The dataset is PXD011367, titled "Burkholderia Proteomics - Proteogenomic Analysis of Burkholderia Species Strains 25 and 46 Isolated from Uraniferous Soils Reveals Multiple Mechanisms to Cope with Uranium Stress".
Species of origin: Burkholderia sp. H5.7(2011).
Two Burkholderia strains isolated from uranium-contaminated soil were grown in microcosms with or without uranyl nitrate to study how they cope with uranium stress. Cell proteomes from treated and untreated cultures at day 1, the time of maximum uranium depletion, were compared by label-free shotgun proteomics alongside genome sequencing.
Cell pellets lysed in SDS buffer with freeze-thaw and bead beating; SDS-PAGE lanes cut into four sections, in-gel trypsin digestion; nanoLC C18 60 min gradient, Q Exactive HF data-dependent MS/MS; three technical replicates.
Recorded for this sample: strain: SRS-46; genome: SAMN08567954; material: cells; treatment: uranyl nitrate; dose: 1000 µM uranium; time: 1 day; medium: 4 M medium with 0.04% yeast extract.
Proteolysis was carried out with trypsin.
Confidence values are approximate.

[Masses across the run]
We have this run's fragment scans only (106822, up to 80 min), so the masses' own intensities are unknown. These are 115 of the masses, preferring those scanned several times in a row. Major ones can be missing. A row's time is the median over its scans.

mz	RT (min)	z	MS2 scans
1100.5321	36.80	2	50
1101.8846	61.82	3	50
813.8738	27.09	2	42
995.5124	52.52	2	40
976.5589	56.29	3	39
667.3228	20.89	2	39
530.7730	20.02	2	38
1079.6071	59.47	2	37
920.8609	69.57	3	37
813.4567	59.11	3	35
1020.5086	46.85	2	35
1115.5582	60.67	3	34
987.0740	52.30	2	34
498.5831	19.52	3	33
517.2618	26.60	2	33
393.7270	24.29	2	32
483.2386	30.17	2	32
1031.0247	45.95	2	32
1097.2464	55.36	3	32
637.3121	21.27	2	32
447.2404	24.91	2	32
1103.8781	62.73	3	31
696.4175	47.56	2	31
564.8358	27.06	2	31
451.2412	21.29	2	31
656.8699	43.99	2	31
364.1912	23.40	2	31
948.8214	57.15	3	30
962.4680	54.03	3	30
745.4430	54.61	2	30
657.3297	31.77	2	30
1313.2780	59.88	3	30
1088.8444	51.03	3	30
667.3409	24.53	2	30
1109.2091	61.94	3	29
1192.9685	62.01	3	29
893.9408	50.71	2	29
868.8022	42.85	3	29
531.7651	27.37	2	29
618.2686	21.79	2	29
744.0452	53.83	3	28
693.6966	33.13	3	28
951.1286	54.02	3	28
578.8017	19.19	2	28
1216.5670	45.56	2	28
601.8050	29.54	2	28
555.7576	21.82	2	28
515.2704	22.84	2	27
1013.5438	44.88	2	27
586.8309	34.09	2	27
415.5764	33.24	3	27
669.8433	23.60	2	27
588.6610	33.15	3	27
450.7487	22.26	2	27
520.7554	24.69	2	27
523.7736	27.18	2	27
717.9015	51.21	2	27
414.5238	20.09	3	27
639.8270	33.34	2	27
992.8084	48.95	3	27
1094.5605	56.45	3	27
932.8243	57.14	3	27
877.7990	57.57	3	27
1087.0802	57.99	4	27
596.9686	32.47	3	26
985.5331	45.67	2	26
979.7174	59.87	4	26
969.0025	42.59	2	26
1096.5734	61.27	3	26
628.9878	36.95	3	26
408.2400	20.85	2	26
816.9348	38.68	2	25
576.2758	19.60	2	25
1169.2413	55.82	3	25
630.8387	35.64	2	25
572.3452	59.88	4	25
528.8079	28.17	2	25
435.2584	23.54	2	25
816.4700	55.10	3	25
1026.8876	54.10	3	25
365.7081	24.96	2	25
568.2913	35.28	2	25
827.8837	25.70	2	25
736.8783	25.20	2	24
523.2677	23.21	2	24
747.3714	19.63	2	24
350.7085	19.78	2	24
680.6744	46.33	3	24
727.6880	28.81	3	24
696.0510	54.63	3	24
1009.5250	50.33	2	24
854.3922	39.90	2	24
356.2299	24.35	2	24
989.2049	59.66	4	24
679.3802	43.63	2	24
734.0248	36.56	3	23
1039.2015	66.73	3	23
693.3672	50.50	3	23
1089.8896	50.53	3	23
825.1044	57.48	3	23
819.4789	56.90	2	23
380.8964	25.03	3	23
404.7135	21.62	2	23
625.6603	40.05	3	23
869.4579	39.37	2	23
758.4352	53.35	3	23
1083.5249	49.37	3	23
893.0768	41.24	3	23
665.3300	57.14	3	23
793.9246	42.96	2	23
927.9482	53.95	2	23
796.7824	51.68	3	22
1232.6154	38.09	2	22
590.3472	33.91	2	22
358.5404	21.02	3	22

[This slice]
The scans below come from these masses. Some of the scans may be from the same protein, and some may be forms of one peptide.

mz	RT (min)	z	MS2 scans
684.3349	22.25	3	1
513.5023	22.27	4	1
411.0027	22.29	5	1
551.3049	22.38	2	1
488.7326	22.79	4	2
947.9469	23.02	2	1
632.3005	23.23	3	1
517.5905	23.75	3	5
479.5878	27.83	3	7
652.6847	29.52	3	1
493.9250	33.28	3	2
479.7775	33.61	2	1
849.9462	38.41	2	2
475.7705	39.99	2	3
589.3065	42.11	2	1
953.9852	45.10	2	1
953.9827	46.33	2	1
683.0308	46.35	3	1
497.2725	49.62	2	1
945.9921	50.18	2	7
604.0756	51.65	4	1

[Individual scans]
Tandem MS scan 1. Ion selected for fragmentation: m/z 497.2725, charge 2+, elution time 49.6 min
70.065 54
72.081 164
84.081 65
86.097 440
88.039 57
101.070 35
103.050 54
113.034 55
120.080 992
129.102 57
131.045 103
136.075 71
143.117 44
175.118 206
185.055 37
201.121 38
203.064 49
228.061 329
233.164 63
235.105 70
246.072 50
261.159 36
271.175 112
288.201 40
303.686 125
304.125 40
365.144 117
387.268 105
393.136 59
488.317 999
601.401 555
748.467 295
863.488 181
Ions assigned: V immonium at 72.081; L/I immonium at 86.097; D immonium at 88.039; a1 at 103.050; F immonium at 120.080; b1 at 131.045; y1 at 175.118; internal TV at 201.121; b2-H2O at 228.061; internal FI-CO at 233.164; b2 at 246.072; internal FI at 261.159; y2-NH3 at 271.175; y2 at 288.201; a3 at 365.144; y3 at 387.268; b3 at 393.136; y4 at 488.317; y5 at 601.401; y6 at 748.467; y7 at 863.488
Top hit: (+43.01)-SDFITVLR
Probability: 90%
Also possible: none in contention

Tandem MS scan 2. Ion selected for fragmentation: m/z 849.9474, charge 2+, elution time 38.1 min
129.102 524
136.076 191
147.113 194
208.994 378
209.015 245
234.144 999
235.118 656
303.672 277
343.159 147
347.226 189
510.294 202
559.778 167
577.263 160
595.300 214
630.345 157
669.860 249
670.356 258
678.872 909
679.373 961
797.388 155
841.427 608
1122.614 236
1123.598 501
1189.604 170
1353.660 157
Ions assigned: y1-H2O at 129.102; Y immonium at 136.076; y1 at 147.113; y2 at 234.144; internal PH at 235.118; b4 at 343.159; y3 at 347.226; y4 at 510.294; b11++ at 559.778; b6 at 577.263; b12++ at 595.300; y11++ at 630.345; y12-H2O++ at 669.860; y12-NH3++ at 670.356; y12++ at 678.872; y12++ isotope at 679.373; precursor-NH3++ at 841.427; y10 at 1122.614; b12 at 1189.604
Top hit: IGGDPHTVNLNAYLSK
Probability: 99%
Also possible: none in contention

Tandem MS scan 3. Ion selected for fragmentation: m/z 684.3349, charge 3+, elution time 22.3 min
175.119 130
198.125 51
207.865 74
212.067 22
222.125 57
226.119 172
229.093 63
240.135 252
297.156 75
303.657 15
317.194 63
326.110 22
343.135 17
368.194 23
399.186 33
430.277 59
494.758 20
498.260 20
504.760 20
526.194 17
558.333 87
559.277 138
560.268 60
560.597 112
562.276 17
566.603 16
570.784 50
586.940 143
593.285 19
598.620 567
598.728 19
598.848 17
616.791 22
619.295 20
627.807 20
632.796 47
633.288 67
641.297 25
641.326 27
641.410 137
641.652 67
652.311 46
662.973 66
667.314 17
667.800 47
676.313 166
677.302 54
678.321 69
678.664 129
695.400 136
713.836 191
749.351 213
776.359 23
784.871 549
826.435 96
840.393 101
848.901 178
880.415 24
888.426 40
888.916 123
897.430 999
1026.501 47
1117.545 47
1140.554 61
Ions assigned: y1 at 175.119; internal PQ-CO at 198.125; internal PQ at 226.119; b2-H2O at 240.135; internal PQA at 297.156; internal PQAA at 368.194; y8++ at 494.758; y9++ at 559.277; internal PQAAGH at 562.276; y16+++ at 598.620; y10++ at 616.791; y11-H2O++ at 676.313; precursor-H2O+++ at 678.321; precursor-NH3+++ at 678.664; y12++ at 713.836; y13++ at 749.351; y14-NH3++ at 776.359; y14++ at 784.871; y15-NH3++ at 840.393; y15++ at 848.901; y16-H2O++ at 888.426; y16-NH3++ at 888.916; y16++ at 897.430; y9 at 1117.545
Top hit: EKPQAAGHDEASWAQNRR
Probability: 99%
Also possible: none in contention

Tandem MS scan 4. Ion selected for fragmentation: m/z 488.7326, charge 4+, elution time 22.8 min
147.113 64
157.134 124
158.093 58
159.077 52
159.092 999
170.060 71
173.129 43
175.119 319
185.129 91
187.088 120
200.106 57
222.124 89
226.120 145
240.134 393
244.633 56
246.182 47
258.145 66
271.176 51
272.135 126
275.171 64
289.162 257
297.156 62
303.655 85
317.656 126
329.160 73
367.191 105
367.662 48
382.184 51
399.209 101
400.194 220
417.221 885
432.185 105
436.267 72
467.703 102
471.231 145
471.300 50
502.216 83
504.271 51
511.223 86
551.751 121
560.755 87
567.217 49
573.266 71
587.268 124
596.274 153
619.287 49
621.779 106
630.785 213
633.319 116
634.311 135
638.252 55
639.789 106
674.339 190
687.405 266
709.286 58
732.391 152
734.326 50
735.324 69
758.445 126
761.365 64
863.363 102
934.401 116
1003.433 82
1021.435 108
Ions assigned: y1-NH3 at 158.093; internal AS at 159.077; W immonium at 159.092; y1 at 175.119; internal PQ at 226.120; b2-H2O at 240.134; y4++ at 244.633; b2 at 258.145; y2-NH3 at 272.135; y2 at 289.162; internal PQA at 297.156; y5-NH3++ at 329.160; y3-H2O at 399.209; y3-NH3 at 400.194; y3 at 417.221; y4-NH3 at 471.231; b10-H2O++ at 551.751; b10++ at 560.755; b11-H2O++ at 587.268; b11++ at 596.274; b12-H2O++ at 630.785; b12++ at 639.789; y5 at 674.339; y13++ at 735.324; y6 at 761.365
Top hit: EKPQAAGH(+57.02)DEASWAQNR
Probability: 30%
Also possible: EKPQAAGHD(+57.02)EASWAQNR, probability 15%; EKPQAAGHDE(+57.02)ASWAQNR, probability 15%
The peaks do not settle the modification site.

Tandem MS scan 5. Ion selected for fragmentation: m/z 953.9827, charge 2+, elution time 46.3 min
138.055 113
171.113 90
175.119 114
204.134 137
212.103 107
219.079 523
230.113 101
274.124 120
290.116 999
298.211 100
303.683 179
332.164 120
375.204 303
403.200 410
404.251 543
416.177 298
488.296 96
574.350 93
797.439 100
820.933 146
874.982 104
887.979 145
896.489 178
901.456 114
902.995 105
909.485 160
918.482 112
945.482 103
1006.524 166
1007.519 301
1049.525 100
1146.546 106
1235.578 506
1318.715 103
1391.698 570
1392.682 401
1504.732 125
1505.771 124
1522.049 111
Ions assigned: internal LG at 171.113; y2 at 204.134; b2 at 219.079; b3 at 290.116; internal ALL at 298.211; internal M(+15.99)AL at 332.164; a4 at 375.204; b4 at 403.200; y4 at 404.251; y6 at 574.350; y18++ at 918.482; b10 at 945.482; y10 at 1049.525; y11-H2O at 1146.546; y12 at 1235.578; y14 at 1391.698
Top hit: AM(+15.99)ALLGVADSQMEAVSLGK
Probability: 99%
Also possible: none in contention

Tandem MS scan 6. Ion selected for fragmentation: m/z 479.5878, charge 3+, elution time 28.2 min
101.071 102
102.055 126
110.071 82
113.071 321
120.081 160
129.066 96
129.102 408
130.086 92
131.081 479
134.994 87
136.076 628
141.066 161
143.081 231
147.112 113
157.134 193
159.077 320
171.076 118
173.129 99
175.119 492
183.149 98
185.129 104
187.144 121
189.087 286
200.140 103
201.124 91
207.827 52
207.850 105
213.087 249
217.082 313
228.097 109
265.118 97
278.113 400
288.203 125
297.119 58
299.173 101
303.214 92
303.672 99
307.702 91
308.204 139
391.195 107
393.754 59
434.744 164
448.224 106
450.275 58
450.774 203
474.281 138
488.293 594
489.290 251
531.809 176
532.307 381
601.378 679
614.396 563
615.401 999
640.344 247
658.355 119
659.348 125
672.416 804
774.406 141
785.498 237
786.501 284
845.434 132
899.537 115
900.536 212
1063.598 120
Ions assigned: Q immonium at 101.071; E immonium at 102.055; a2 at 131.081; Y immonium at 136.076; b2-H2O at 141.066; b2 at 159.077; y1 at 175.119; b3-H2O at 228.097; internal NLA at 299.173; y2 at 303.214; internal YNL at 391.195; y8++ at 450.275; y4 at 488.293; y9++ at 531.809; y5 at 601.378; y6 at 672.416; y7 at 785.498; y8 at 899.537
Top hit: GTSEYNLALGQKR
Probability: 99%
Also possible: none in contention

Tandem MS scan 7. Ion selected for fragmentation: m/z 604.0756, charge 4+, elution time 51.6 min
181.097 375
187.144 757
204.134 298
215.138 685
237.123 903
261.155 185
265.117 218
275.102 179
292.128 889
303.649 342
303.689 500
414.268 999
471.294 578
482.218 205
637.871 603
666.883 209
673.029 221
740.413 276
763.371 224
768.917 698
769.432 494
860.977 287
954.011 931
Ions assigned: no assignments
Top hit: unassigned

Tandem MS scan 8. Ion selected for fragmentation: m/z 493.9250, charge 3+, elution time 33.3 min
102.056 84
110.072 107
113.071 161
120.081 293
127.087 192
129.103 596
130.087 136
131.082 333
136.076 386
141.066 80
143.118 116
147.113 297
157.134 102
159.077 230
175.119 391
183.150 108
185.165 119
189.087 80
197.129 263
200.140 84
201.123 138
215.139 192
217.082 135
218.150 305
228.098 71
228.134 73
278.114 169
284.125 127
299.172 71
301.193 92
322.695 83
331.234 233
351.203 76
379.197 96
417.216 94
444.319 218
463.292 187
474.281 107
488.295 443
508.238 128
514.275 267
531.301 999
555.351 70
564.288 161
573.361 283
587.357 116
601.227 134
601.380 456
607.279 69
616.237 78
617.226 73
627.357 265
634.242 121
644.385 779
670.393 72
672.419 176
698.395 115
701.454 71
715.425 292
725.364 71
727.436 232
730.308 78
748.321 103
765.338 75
Compared with scan 6, the neutral mass is about 43.01 Da heavier. Shared peaks include that scan's b2 and y1. Moved by the same mass: that scan's y4 to 531.301, y5 to 644.385, y6 to 715.425.
Ions assigned: E immonium at 102.056; a2 at 131.082; Y immonium at 136.076; b2-H2O at 141.066; b2 at 159.077; y1 at 175.119; b3-H2O at 228.098; internal NLA at 299.172; y5++ at 322.695; y3 at 474.281; y4-NH3 at 514.275; y4 at 531.301; y5-NH3 at 627.357; b6-H2O at 634.242; y5 at 644.385; y6-NH3 at 698.395; y6 at 715.425; b7-NH3 at 748.321; b7 at 765.338
Top hit: GTSEYNLALGQK(+43.01)R
Probability: 90%
Also possible: none in contention

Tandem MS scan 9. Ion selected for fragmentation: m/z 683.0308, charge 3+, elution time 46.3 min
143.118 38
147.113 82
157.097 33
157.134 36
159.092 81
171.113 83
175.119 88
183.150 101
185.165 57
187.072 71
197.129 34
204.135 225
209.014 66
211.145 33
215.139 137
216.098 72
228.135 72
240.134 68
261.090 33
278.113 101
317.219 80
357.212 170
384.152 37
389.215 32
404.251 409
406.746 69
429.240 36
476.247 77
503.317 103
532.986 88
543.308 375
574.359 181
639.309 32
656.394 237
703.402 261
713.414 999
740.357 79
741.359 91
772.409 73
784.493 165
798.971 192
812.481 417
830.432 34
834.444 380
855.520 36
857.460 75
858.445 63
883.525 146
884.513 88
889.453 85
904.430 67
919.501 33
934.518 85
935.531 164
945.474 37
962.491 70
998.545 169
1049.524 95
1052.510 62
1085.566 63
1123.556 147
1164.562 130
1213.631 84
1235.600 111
Against scan 5, this peptide measures about 140.12 Da heavier. Recurring here: that scan's y2, y4, y6, y10 and y12. Moved by the same mass: scan 5's b4 to 543.308 (b5 here).
Ions assigned: internal LG-CO at 143.118; y1 at 147.113; internal GV at 157.097; internal LG at 171.113; internal AD at 187.072; y2 at 204.135; internal SQ at 216.098; internal GVA at 228.135; internal ME at 261.090; y3 at 317.219; b7++ at 357.212; y4 at 404.251; b8++ at 406.746; y5 at 503.317; b5 at 543.308; y6 at 574.359; b6 at 656.394; y7 at 703.402; b7 at 713.414; a8 at 784.493; b8 at 812.481; y8 at 834.444; a9 at 855.520; b9 at 883.525; y9-NH3 at 945.474; y9 at 962.491; b10 at 998.545; y10 at 1049.524; b11 at 1085.566; y11 at 1164.562; b12 at 1213.631; y12 at 1235.600
Top hit: RAMALLGVADSQMEAVSLGK
Probability: 99%
Also possible: none in contention

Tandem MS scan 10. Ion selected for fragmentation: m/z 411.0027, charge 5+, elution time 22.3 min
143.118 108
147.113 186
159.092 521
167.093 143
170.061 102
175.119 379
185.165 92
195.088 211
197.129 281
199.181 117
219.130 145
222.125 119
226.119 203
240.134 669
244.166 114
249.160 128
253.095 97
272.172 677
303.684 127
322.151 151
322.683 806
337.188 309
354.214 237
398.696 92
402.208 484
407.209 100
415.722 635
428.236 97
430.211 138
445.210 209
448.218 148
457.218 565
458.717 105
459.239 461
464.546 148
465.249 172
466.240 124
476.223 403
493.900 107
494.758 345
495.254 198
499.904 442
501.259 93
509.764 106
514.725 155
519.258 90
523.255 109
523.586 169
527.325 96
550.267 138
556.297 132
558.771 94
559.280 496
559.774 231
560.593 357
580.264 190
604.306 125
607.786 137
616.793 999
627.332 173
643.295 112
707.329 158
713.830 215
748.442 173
The same neutral mass as scan 3, at another charge and at about the same time. Shared peaks include that scan's y1, y8++, y9++, y10++ and y12++.
Ions assigned: W immonium at 159.092; internal GH-CO at 167.093; y1 at 175.119; internal GH at 195.088; internal PQ at 226.119; b2-H2O at 240.134; internal HD at 253.095; y5++ at 322.683; b3-H2O at 337.188; internal KPQ at 354.214; y6-NH3++ at 407.209; y6++ at 415.722; y3-NH3 at 428.236; y11+++ at 457.218; b9-H2O++ at 458.717; y7++ at 459.239; b4-H2O at 465.249; y12+++ at 476.223; y8++ at 494.758; y13+++ at 499.904; y14+++ at 523.586; y4-NH3 at 556.297; y9++ at 559.280; y10-H2O++ at 607.786; y10++ at 616.793; y5-NH3 at 627.332; y12++ at 713.830
Top hit: EKPQAAGHDEASWAQNRR
Probability: 99%
Also possible: none in contention

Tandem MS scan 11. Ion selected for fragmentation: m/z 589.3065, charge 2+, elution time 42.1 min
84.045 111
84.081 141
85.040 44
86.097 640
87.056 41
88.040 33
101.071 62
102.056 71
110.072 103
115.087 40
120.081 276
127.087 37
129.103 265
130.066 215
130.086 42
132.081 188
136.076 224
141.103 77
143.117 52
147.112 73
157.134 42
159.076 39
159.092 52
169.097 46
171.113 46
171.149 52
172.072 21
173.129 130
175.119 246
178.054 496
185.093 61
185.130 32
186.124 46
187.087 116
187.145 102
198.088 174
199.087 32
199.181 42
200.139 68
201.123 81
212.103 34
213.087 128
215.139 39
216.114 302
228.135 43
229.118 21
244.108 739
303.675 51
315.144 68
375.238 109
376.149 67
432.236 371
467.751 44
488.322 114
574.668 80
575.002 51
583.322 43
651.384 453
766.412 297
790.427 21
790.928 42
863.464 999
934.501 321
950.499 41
Ions assigned: L/I immonium at 86.097; D immonium at 88.040; Y immonium at 136.076; internal AP-CO at 141.103; W immonium at 159.092; internal AP at 169.097; internal IS-CO at 173.129; y1 at 175.119; internal PD-CO at 185.093; internal IS at 201.123; internal PD at 213.087; a2 at 216.114; b2 at 244.108; b3 at 315.144; y3 at 375.238; internal PDY at 376.149; y7++ at 432.236; y8++ at 467.751; y4 at 488.322; y5 at 651.384; y6 at 766.412; y7 at 863.464; y8 at 934.501
Top hit: GWAPDYISIR
Probability: 65%
Also possible: GWAPDYLSIR, probability 30%
The I/L forms fit the peaks equally well.

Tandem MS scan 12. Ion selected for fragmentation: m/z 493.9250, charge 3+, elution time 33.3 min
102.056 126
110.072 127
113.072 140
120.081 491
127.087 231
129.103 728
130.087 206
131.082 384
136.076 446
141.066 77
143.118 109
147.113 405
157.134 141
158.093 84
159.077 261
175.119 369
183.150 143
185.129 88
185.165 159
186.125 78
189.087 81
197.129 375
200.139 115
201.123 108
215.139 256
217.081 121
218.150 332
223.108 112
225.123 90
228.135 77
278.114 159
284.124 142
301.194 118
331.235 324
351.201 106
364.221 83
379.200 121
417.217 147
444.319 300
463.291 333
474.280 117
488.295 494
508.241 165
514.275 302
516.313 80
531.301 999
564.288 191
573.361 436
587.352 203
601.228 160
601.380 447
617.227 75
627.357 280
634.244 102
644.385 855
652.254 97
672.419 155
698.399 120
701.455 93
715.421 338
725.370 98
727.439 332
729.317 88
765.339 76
The same precursor as scan 8 and at about the same time. Shared peaks include scan 8's b2, b7, y1, y3, y4, y5 and y6.
Ions assigned: E immonium at 102.056; a2 at 131.082; Y immonium at 136.076; b2-H2O at 141.066; y1-NH3 at 158.093; b2 at 159.077; y1 at 175.119; y3 at 474.280; y4-NH3 at 514.275; y4 at 531.301; y5-NH3 at 627.357; b6-H2O at 634.244; y5 at 644.385; b6 at 652.254; y6-NH3 at 698.399; y6 at 715.421; b7 at 765.339
Top hit: GTSEYNLALGQK(+43.01)R
Probability: 90%
Also possible: none in contention

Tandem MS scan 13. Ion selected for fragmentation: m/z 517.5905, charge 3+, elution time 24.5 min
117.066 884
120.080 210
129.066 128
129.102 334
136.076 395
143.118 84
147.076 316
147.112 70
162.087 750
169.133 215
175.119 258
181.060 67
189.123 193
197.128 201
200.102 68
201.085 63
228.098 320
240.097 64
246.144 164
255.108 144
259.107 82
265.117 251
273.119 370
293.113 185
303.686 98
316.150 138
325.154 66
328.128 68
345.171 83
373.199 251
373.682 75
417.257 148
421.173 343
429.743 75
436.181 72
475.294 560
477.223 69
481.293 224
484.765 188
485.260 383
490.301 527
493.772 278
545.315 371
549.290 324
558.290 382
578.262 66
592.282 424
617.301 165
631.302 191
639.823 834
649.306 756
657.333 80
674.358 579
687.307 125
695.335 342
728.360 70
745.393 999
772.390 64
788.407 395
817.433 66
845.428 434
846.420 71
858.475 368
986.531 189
Ions assigned: no assignments
Top hit: unassigned

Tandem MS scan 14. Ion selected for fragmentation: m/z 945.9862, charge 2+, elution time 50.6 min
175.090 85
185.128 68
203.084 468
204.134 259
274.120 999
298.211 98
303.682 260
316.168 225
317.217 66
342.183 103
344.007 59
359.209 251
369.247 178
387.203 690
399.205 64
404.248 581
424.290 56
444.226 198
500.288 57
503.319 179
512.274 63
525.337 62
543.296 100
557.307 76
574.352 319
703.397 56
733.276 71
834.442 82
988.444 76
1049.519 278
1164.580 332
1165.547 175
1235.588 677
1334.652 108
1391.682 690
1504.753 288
Compared with scan 5, this peptide measures about 15.99 Da lighter. Shared peaks include that scan's y2, y4, y6, y10, y12 and y14. Shifted by that mass: scan 5's b2 to 203.084, b3 to 274.120, b4 to 387.203.
Ions assigned: a2 at 175.090; internal AL at 185.128; b2 at 203.084; y2 at 204.134; b3 at 274.120; internal ALL at 298.211; internal MAL at 316.168; y3 at 317.217; a4 at 359.209; b4 at 387.203; y4 at 404.248; b5 at 500.288; y5 at 503.319; b6 at 557.307; y6 at 574.352; y7 at 703.397; y8 at 834.442; y10 at 1049.519; y12 at 1235.588; y13 at 1334.652; y14 at 1391.682; y15 at 1504.753
Top hit: AMALLGVADSQMEAVSLGK
Probability: 99%
Also possible: none in contention

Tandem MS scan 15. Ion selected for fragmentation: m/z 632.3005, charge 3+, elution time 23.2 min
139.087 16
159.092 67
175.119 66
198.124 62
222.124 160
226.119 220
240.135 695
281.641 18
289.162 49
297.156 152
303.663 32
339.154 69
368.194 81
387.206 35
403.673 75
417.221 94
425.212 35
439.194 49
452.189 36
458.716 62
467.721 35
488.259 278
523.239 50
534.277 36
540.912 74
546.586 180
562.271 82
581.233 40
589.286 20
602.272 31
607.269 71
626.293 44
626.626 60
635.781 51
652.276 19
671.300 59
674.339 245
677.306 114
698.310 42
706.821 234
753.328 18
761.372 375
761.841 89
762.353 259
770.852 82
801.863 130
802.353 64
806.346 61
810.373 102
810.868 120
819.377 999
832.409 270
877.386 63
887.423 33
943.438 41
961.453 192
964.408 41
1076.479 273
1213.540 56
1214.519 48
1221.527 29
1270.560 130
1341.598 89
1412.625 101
Against scan 3, the neutral mass is about 156.10 Da lighter. Recurring here: that scan's y1. Moved by the same mass, divided by the ion's charge: that scan's y9 to 961.453 (y8 here), y12++ to 635.781 (y11++ here), y13++ to 671.300 (y12++ here), y14++ to 706.821 (y13++ here), y15++ to 770.852 (y14++ here).
Ions assigned: W immonium at 159.092; y1 at 175.119; internal PQ-CO at 198.124; internal PQ at 226.119; b2-H2O at 240.135; y2 at 289.162; internal PQA at 297.156; internal PQAA at 368.194; y3 at 417.221; internal PQAAG at 425.212; b9-H2O++ at 458.716; b9++ at 467.721; y4 at 488.259; b10-H2O++ at 523.239; y15+++ at 546.586; internal PQAAGH at 562.271; y16+++ at 589.286; b12-H2O++ at 602.272; y10++ at 607.269; precursor-H2O+++ at 626.293; precursor-NH3+++ at 626.626; y11++ at 635.781; y12++ at 671.300; y5 at 674.339; y13-NH3++ at 698.310; y13++ at 706.821; y6 at 761.372; y14-H2O++ at 761.841; y14++ at 770.852; y15-H2O++ at 810.373; y15-NH3++ at 810.868; y15++ at 819.377; y7 at 832.409; y8-H2O at 943.438; y8 at 961.453; y9 at 1076.479; y10 at 1213.540; y11 at 1270.560; y12 at 1341.598; y13 at 1412.625
Top hit: EKPQAAGHDEASWAQNR
Probability: 99%
Also possible: none in contention

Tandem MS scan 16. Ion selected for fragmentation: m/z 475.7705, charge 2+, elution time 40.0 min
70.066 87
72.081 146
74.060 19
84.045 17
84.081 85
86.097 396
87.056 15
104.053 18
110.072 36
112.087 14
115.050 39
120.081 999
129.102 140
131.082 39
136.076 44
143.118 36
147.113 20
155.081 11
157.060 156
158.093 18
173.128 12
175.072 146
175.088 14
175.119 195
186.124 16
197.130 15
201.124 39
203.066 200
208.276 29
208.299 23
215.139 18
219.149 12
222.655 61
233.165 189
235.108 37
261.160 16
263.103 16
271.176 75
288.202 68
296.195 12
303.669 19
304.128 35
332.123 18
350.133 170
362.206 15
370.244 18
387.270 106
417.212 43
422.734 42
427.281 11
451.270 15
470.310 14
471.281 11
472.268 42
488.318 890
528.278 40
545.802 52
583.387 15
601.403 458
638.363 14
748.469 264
Relative to scan 1, the neutral mass is about 43.00 Da lighter. Shared peaks include that scan's y1, y2, y3, y4, y5 and y6. Moved by the same mass: that scan's b2 to 203.066, b3 to 350.133.
Ions assigned: V immonium at 72.081; T immonium at 74.060; L/I immonium at 86.097; R-NH3 immonium at 112.087; F immonium at 120.081; y1-NH3 at 158.093; internal TV-CO at 173.128; a2 at 175.072; y1 at 175.119; internal IT-H2O at 197.130; internal TV at 201.124; b2 at 203.066; internal IT at 215.139; internal FI-CO at 233.165; internal DF-CO at 235.108; internal FI at 261.160; internal DF at 263.103; y2-NH3 at 271.176; y2 at 288.202; b3-H2O at 332.123; b3 at 350.133; internal FIT at 362.206; y3-NH3 at 370.244; y3 at 387.270; y4-H2O at 470.310; y4 at 488.318; y5-H2O at 583.387; y5 at 601.403; y6 at 748.469
Top hit: SDFITVLR
Probability: 99%
Also possible: none in contention

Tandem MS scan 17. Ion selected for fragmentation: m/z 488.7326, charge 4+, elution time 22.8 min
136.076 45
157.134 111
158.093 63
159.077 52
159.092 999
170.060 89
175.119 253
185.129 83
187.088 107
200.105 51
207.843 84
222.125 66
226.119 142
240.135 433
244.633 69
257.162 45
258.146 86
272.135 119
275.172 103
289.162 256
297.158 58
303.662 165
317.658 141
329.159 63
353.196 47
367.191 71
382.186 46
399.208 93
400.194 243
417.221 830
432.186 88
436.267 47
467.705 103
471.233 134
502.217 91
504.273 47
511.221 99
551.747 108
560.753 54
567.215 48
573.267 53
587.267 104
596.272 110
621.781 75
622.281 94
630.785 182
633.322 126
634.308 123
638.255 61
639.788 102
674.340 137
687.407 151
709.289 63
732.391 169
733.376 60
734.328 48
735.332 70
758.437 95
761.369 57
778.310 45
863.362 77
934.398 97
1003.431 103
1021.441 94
Ions assigned: y1-NH3 at 158.093; internal AS at 159.077; W immonium at 159.092; y1 at 175.119; internal QA at 200.105; internal PQ at 226.119; b2-H2O at 240.135; y4++ at 244.633; b2 at 258.146; y2-NH3 at 272.135; y2 at 289.162; internal PQA at 297.158; y5-NH3++ at 329.159; y3-H2O at 399.208; y3-NH3 at 400.194; y3 at 417.221; y4-NH3 at 471.233; b10-H2O++ at 551.747; b10++ at 560.753; b11-H2O++ at 587.267; b11++ at 596.272; b12-H2O++ at 630.785; b12++ at 639.788; y5 at 674.340; y13++ at 735.332; y6 at 761.369
Top hit: EKPQAAGH(+57.02)DEASWAQNR
Probability: 35%
Also possible: EKPQAAGHD(+57.02)EASWAQNR, probability 15%; EKPQAAGHDE(+57.02)ASWAQNR, probability 15%
The peaks do not settle the modification site.

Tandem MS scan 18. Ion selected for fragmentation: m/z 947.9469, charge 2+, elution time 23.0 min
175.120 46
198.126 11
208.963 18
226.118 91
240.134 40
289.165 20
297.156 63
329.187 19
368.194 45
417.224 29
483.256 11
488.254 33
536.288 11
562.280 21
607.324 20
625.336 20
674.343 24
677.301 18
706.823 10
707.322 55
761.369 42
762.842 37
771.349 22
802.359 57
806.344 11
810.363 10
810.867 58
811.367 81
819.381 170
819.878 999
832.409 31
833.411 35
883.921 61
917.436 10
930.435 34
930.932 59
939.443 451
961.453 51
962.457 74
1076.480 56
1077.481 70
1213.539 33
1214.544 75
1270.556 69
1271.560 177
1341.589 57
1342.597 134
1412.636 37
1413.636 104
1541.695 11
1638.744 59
The same neutral mass as scan 15, at another charge and at about the same time. Shared peaks include scan 15's y8, y9, y10, y11, y12, y13, y13++ and y15++.
Ions assigned: y1 at 175.120; b2-H2O at 240.134; y2 at 289.165; internal PQA at 297.156; internal PQAA at 368.194; y3 at 417.224; b4 at 483.256; y4 at 488.254; b5-H2O at 536.288; internal PQAAGH at 562.280; b6-H2O at 607.324; b6 at 625.336; y5 at 674.343; y13++ at 706.823; y6 at 761.369; y15-H2O++ at 810.363; y15-NH3++ at 810.867; y15-NH3++ isotope at 811.367; y15++ at 819.381; y7 at 832.409; precursor-NH3++ at 939.443; y8 at 961.453; y9 at 1076.480; y9 isotope at 1077.481; y10 at 1213.539; y11 at 1270.556; y12 at 1341.589; y13 at 1412.636
Top hit: EKPQAAGHDEASWAQNR
Probability: 99%
Also possible: none in contention

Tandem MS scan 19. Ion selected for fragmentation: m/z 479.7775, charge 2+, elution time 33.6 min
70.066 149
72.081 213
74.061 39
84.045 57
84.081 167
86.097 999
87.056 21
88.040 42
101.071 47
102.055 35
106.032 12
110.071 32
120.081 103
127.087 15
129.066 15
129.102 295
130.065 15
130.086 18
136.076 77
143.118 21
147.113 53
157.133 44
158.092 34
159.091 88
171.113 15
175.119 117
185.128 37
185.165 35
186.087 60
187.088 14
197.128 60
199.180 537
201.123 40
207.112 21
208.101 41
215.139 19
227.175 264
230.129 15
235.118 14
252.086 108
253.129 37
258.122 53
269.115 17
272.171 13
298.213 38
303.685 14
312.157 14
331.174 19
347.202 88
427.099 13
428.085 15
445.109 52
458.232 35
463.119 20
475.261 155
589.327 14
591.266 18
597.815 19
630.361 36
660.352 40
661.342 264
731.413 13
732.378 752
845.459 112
Ions assigned: T immonium at 74.061; Q-NH3 immonium at 84.045; L/I immonium at 86.097; Q immonium at 101.071; internal LA-CO at 157.133; y1-NH3 at 158.092; W immonium at 159.091; y1 at 175.119; internal LA at 185.128; a2 at 199.180; b2 at 227.175; internal AW-CO at 230.129; internal AW at 258.122; b3 at 298.213; y5++ at 331.174; y3 at 347.202; y4-NH3 at 458.232; y4 at 475.261; y5 at 661.342; y6 at 732.378; y7 at 845.459
Top hit: LLAWQATR
Probability: 95%
Also possible: none in contention

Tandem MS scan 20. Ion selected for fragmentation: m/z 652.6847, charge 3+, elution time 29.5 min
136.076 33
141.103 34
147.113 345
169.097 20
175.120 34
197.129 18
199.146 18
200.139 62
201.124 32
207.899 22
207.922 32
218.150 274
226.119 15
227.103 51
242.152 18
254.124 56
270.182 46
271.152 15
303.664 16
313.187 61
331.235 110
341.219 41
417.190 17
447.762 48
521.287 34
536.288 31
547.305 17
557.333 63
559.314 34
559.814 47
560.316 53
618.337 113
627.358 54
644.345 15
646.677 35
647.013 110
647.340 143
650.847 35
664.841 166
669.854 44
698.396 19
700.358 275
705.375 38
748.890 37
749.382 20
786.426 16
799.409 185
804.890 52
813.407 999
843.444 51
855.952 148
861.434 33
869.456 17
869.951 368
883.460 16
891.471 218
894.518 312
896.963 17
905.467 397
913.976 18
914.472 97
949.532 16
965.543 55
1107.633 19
Ions assigned: Y immonium at 136.076; internal AP-CO at 141.103; y1 at 147.113; internal AP at 169.097; y2-H2O at 200.139; y2-NH3 at 201.124; y2 at 218.150; internal PE at 227.103; b2-NH3 at 254.124; b2 at 271.152; y3 at 331.235; b3-NH3 at 417.190; y9++ at 521.287; b9++ at 536.288; b4 at 547.305; y5 at 557.333; b5 at 618.337; precursor-H2O+++ at 646.677; precursor-NH3+++ at 647.013; b11++ at 664.841; y12++ at 669.854; b12++ at 700.358; y13++ at 705.375; b13++ at 748.890; b7 at 786.426; b14-NH3++ at 804.890; b14++ at 813.407; y15++ at 843.444; b15-NH3++ at 861.434; b15++ at 869.951; b16++ at 905.467
Top hit: NRYLAPAERQEAPELAK
Probability: 99%
Also possible: none in contention
Probably mixed in: VVAAAPVAPAGVQR (2+, m/z 653.39): y1 at 175.120; b2 at 199.146; b3 at 270.182; b4 at 341.219; y6 at 627.358; y7 at 698.396; y9 at 894.518; y12 at 1107.633

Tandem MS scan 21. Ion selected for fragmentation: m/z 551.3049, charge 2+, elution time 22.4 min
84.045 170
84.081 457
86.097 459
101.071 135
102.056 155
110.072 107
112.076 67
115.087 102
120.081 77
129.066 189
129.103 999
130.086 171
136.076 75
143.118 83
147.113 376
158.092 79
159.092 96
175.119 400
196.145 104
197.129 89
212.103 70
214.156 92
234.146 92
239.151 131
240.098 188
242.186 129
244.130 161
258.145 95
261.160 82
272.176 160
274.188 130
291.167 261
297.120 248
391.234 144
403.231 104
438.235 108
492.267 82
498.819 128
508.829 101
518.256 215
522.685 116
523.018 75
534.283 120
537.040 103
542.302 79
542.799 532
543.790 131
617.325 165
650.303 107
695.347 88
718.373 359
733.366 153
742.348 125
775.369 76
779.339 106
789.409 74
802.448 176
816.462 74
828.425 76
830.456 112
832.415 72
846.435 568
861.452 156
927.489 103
Ions assigned: E-H2O immonium at 84.045; L/I immonium at 86.097; E immonium at 102.056; y1-NH3 at 158.092; y1 at 175.119; b2-NH3 at 239.151; precursor-H2O++ at 542.302; precursor-NH3++ at 542.799; y8-H2O at 828.425; y8 at 846.435; b9 at 927.489
Top hit: VRESVLGGER
Probability: 60%
Also possible: none in contention

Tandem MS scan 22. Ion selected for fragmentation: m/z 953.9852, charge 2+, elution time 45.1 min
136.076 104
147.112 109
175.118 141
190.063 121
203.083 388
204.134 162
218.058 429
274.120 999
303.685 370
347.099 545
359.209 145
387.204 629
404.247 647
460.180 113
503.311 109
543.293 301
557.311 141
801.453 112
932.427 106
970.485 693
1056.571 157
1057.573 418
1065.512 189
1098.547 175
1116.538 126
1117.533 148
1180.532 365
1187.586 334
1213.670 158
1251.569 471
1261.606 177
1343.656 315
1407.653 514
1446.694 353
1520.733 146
Compared with scan 14, the neutral mass is about 16.00 Da heavier. Recurring here: scan 14's b2, b3, b4, b6, y2, y4 and y5. Moved by the same mass: scan 14's y10 to 1065.512, y12 to 1251.569, y14 to 1407.653, y15 to 1520.733.
Ions assigned: y1 at 147.112; b2 at 203.083; y2 at 204.134; b3 at 274.120; a4 at 359.209; b4 at 387.204; y4 at 404.247; y5 at 503.311; b6 at 557.311; y10 at 1065.512; y11-CH4SO at 1116.538; y11-CH4SO isotope at 1117.533; y11 at 1180.532; y12-CH4SO at 1187.586; y12 at 1251.569; y14 at 1407.653; y15 at 1520.733
Top hit: AMALLGVADSQM(+15.99)EAVSLGK
Probability: 99%
Also possible: none in contention

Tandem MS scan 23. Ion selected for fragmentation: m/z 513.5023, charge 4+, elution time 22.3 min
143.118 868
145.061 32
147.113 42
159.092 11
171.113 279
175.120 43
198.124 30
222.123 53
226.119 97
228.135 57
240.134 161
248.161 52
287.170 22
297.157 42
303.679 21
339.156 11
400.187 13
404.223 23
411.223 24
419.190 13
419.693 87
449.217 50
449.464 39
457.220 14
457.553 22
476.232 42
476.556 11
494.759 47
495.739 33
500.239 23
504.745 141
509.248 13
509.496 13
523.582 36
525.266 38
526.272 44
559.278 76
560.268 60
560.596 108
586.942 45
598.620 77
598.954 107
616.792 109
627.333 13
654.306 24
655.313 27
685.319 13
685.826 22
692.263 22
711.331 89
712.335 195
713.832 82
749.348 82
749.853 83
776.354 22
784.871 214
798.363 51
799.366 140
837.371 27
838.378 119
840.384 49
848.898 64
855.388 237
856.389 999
Same neutral mass as scan 3, at another charge and at about the same time. Shared peaks include scan 3's y8++, y9++, y10++, y12++, y13++, y14++, y15++ and y16+++.
Ions assigned: W immonium at 159.092; y1 at 175.120; b2-H2O at 240.134; internal PQA at 297.157; y16++++ at 449.217; y16++++ isotope at 449.464; y11+++ at 457.220; y11+++ isotope at 457.553; y8++ at 494.759; precursor-NH3++++ at 509.248; precursor-NH3++++ isotope at 509.496; y14+++ at 523.582; y9++ at 559.278; y16+++ at 598.620; y16+++ isotope at 598.954; y10++ at 616.792; y5-NH3 at 627.333; y11++ at 685.319; y12++ at 713.832; y13++ at 749.348; y13++ isotope at 749.853; y14-NH3++ at 776.354; y14++ at 784.871; y15-NH3++ at 840.384; y15++ at 848.898
Top hit: EKPQAAGHDEASWAQNRR
Probability: 99%
Also possible: none in contention
Probably mixed in: GLGSGENYTK (2+, m/z 513.25): y1 at 147.113; b2 at 171.113; b3 at 228.135; y2 at 248.161; y3 at 411.223; y4 at 525.266; y5 at 654.306; y6 at 711.331; y7 at 798.363; y8 at 855.388

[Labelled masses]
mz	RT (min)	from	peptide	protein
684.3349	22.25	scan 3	EKPQAAGHDEASWAQNRR	pal
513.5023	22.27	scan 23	EKPQAAGHDEASWAQNRR	pal
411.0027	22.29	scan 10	EKPQAAGHDEASWAQNRR	pal
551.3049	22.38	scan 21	VRESVLGGER (uncertain)	panC, if the peptide is right
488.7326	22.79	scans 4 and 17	EKPQAAGH(+57.02)DEASWAQNR (only a guess)	pal, if the peptide is right
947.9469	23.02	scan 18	EKPQAAGHDEASWAQNR	pal
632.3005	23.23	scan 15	EKPQAAGHDEASWAQNR	pal
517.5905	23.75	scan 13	no label	-
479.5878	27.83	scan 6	GTSEYNLALGQKR	pal
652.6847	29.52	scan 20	NRYLAPAERQEAPELAK	panC
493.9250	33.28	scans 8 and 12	GTSEYNLALGQK(+43.01)R	pal
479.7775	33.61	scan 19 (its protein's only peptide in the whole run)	LLAWQATR	DUF4440 domain-containing protein (A0A0J5WWC7) (rests on one peptide)
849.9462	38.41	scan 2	IGGDPHTVNLNAYLSK	Cupin (A0A107NU80)
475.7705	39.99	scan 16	SDFITVLR	Cupin (A0A107NU80)
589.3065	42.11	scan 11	GWAPDYISIR (I or L uncertain)	panC
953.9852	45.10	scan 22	AMALLGVADSQM(+15.99)EAVSLGK	pal
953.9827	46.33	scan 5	AM(+15.99)ALLGVADSQMEAVSLGK	pal
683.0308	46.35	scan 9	RAMALLGVADSQMEAVSLGK	pal
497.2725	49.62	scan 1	(+43.01)-SDFITVLR	Cupin (A0A107NU80)
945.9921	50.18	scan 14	AMALLGVADSQMEAVSLGK	pal
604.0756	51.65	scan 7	no label	-

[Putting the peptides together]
- Scans 1, 2 and 16: 2 peptides of Cupin (CO711_13115, A0A107NU80, Burkholderia cepacia). These scans cover residues 2-9 and 25-40 of its 114 residues.
- Scans 3, 5, 6, 8, 9, 10, 12, 14, 15, 18, 22 and 23: 5 peptides of Peptidoglycan-associated lipoprotein (pal, A0A125EMI3, Burkholderia ubonensis). These scans cover residues 107-119 and 125-162 of its 169 residues. Scans 4 and 17 may belong here too.
- Scans 11 and 20: 2 peptides of Pantothenate synthetase (panC, A0A102JSN2, Burkholderia ubonensis). These scans cover residues 185-201 and 232-241 of its 279 residues. Scan 21 may belong here too.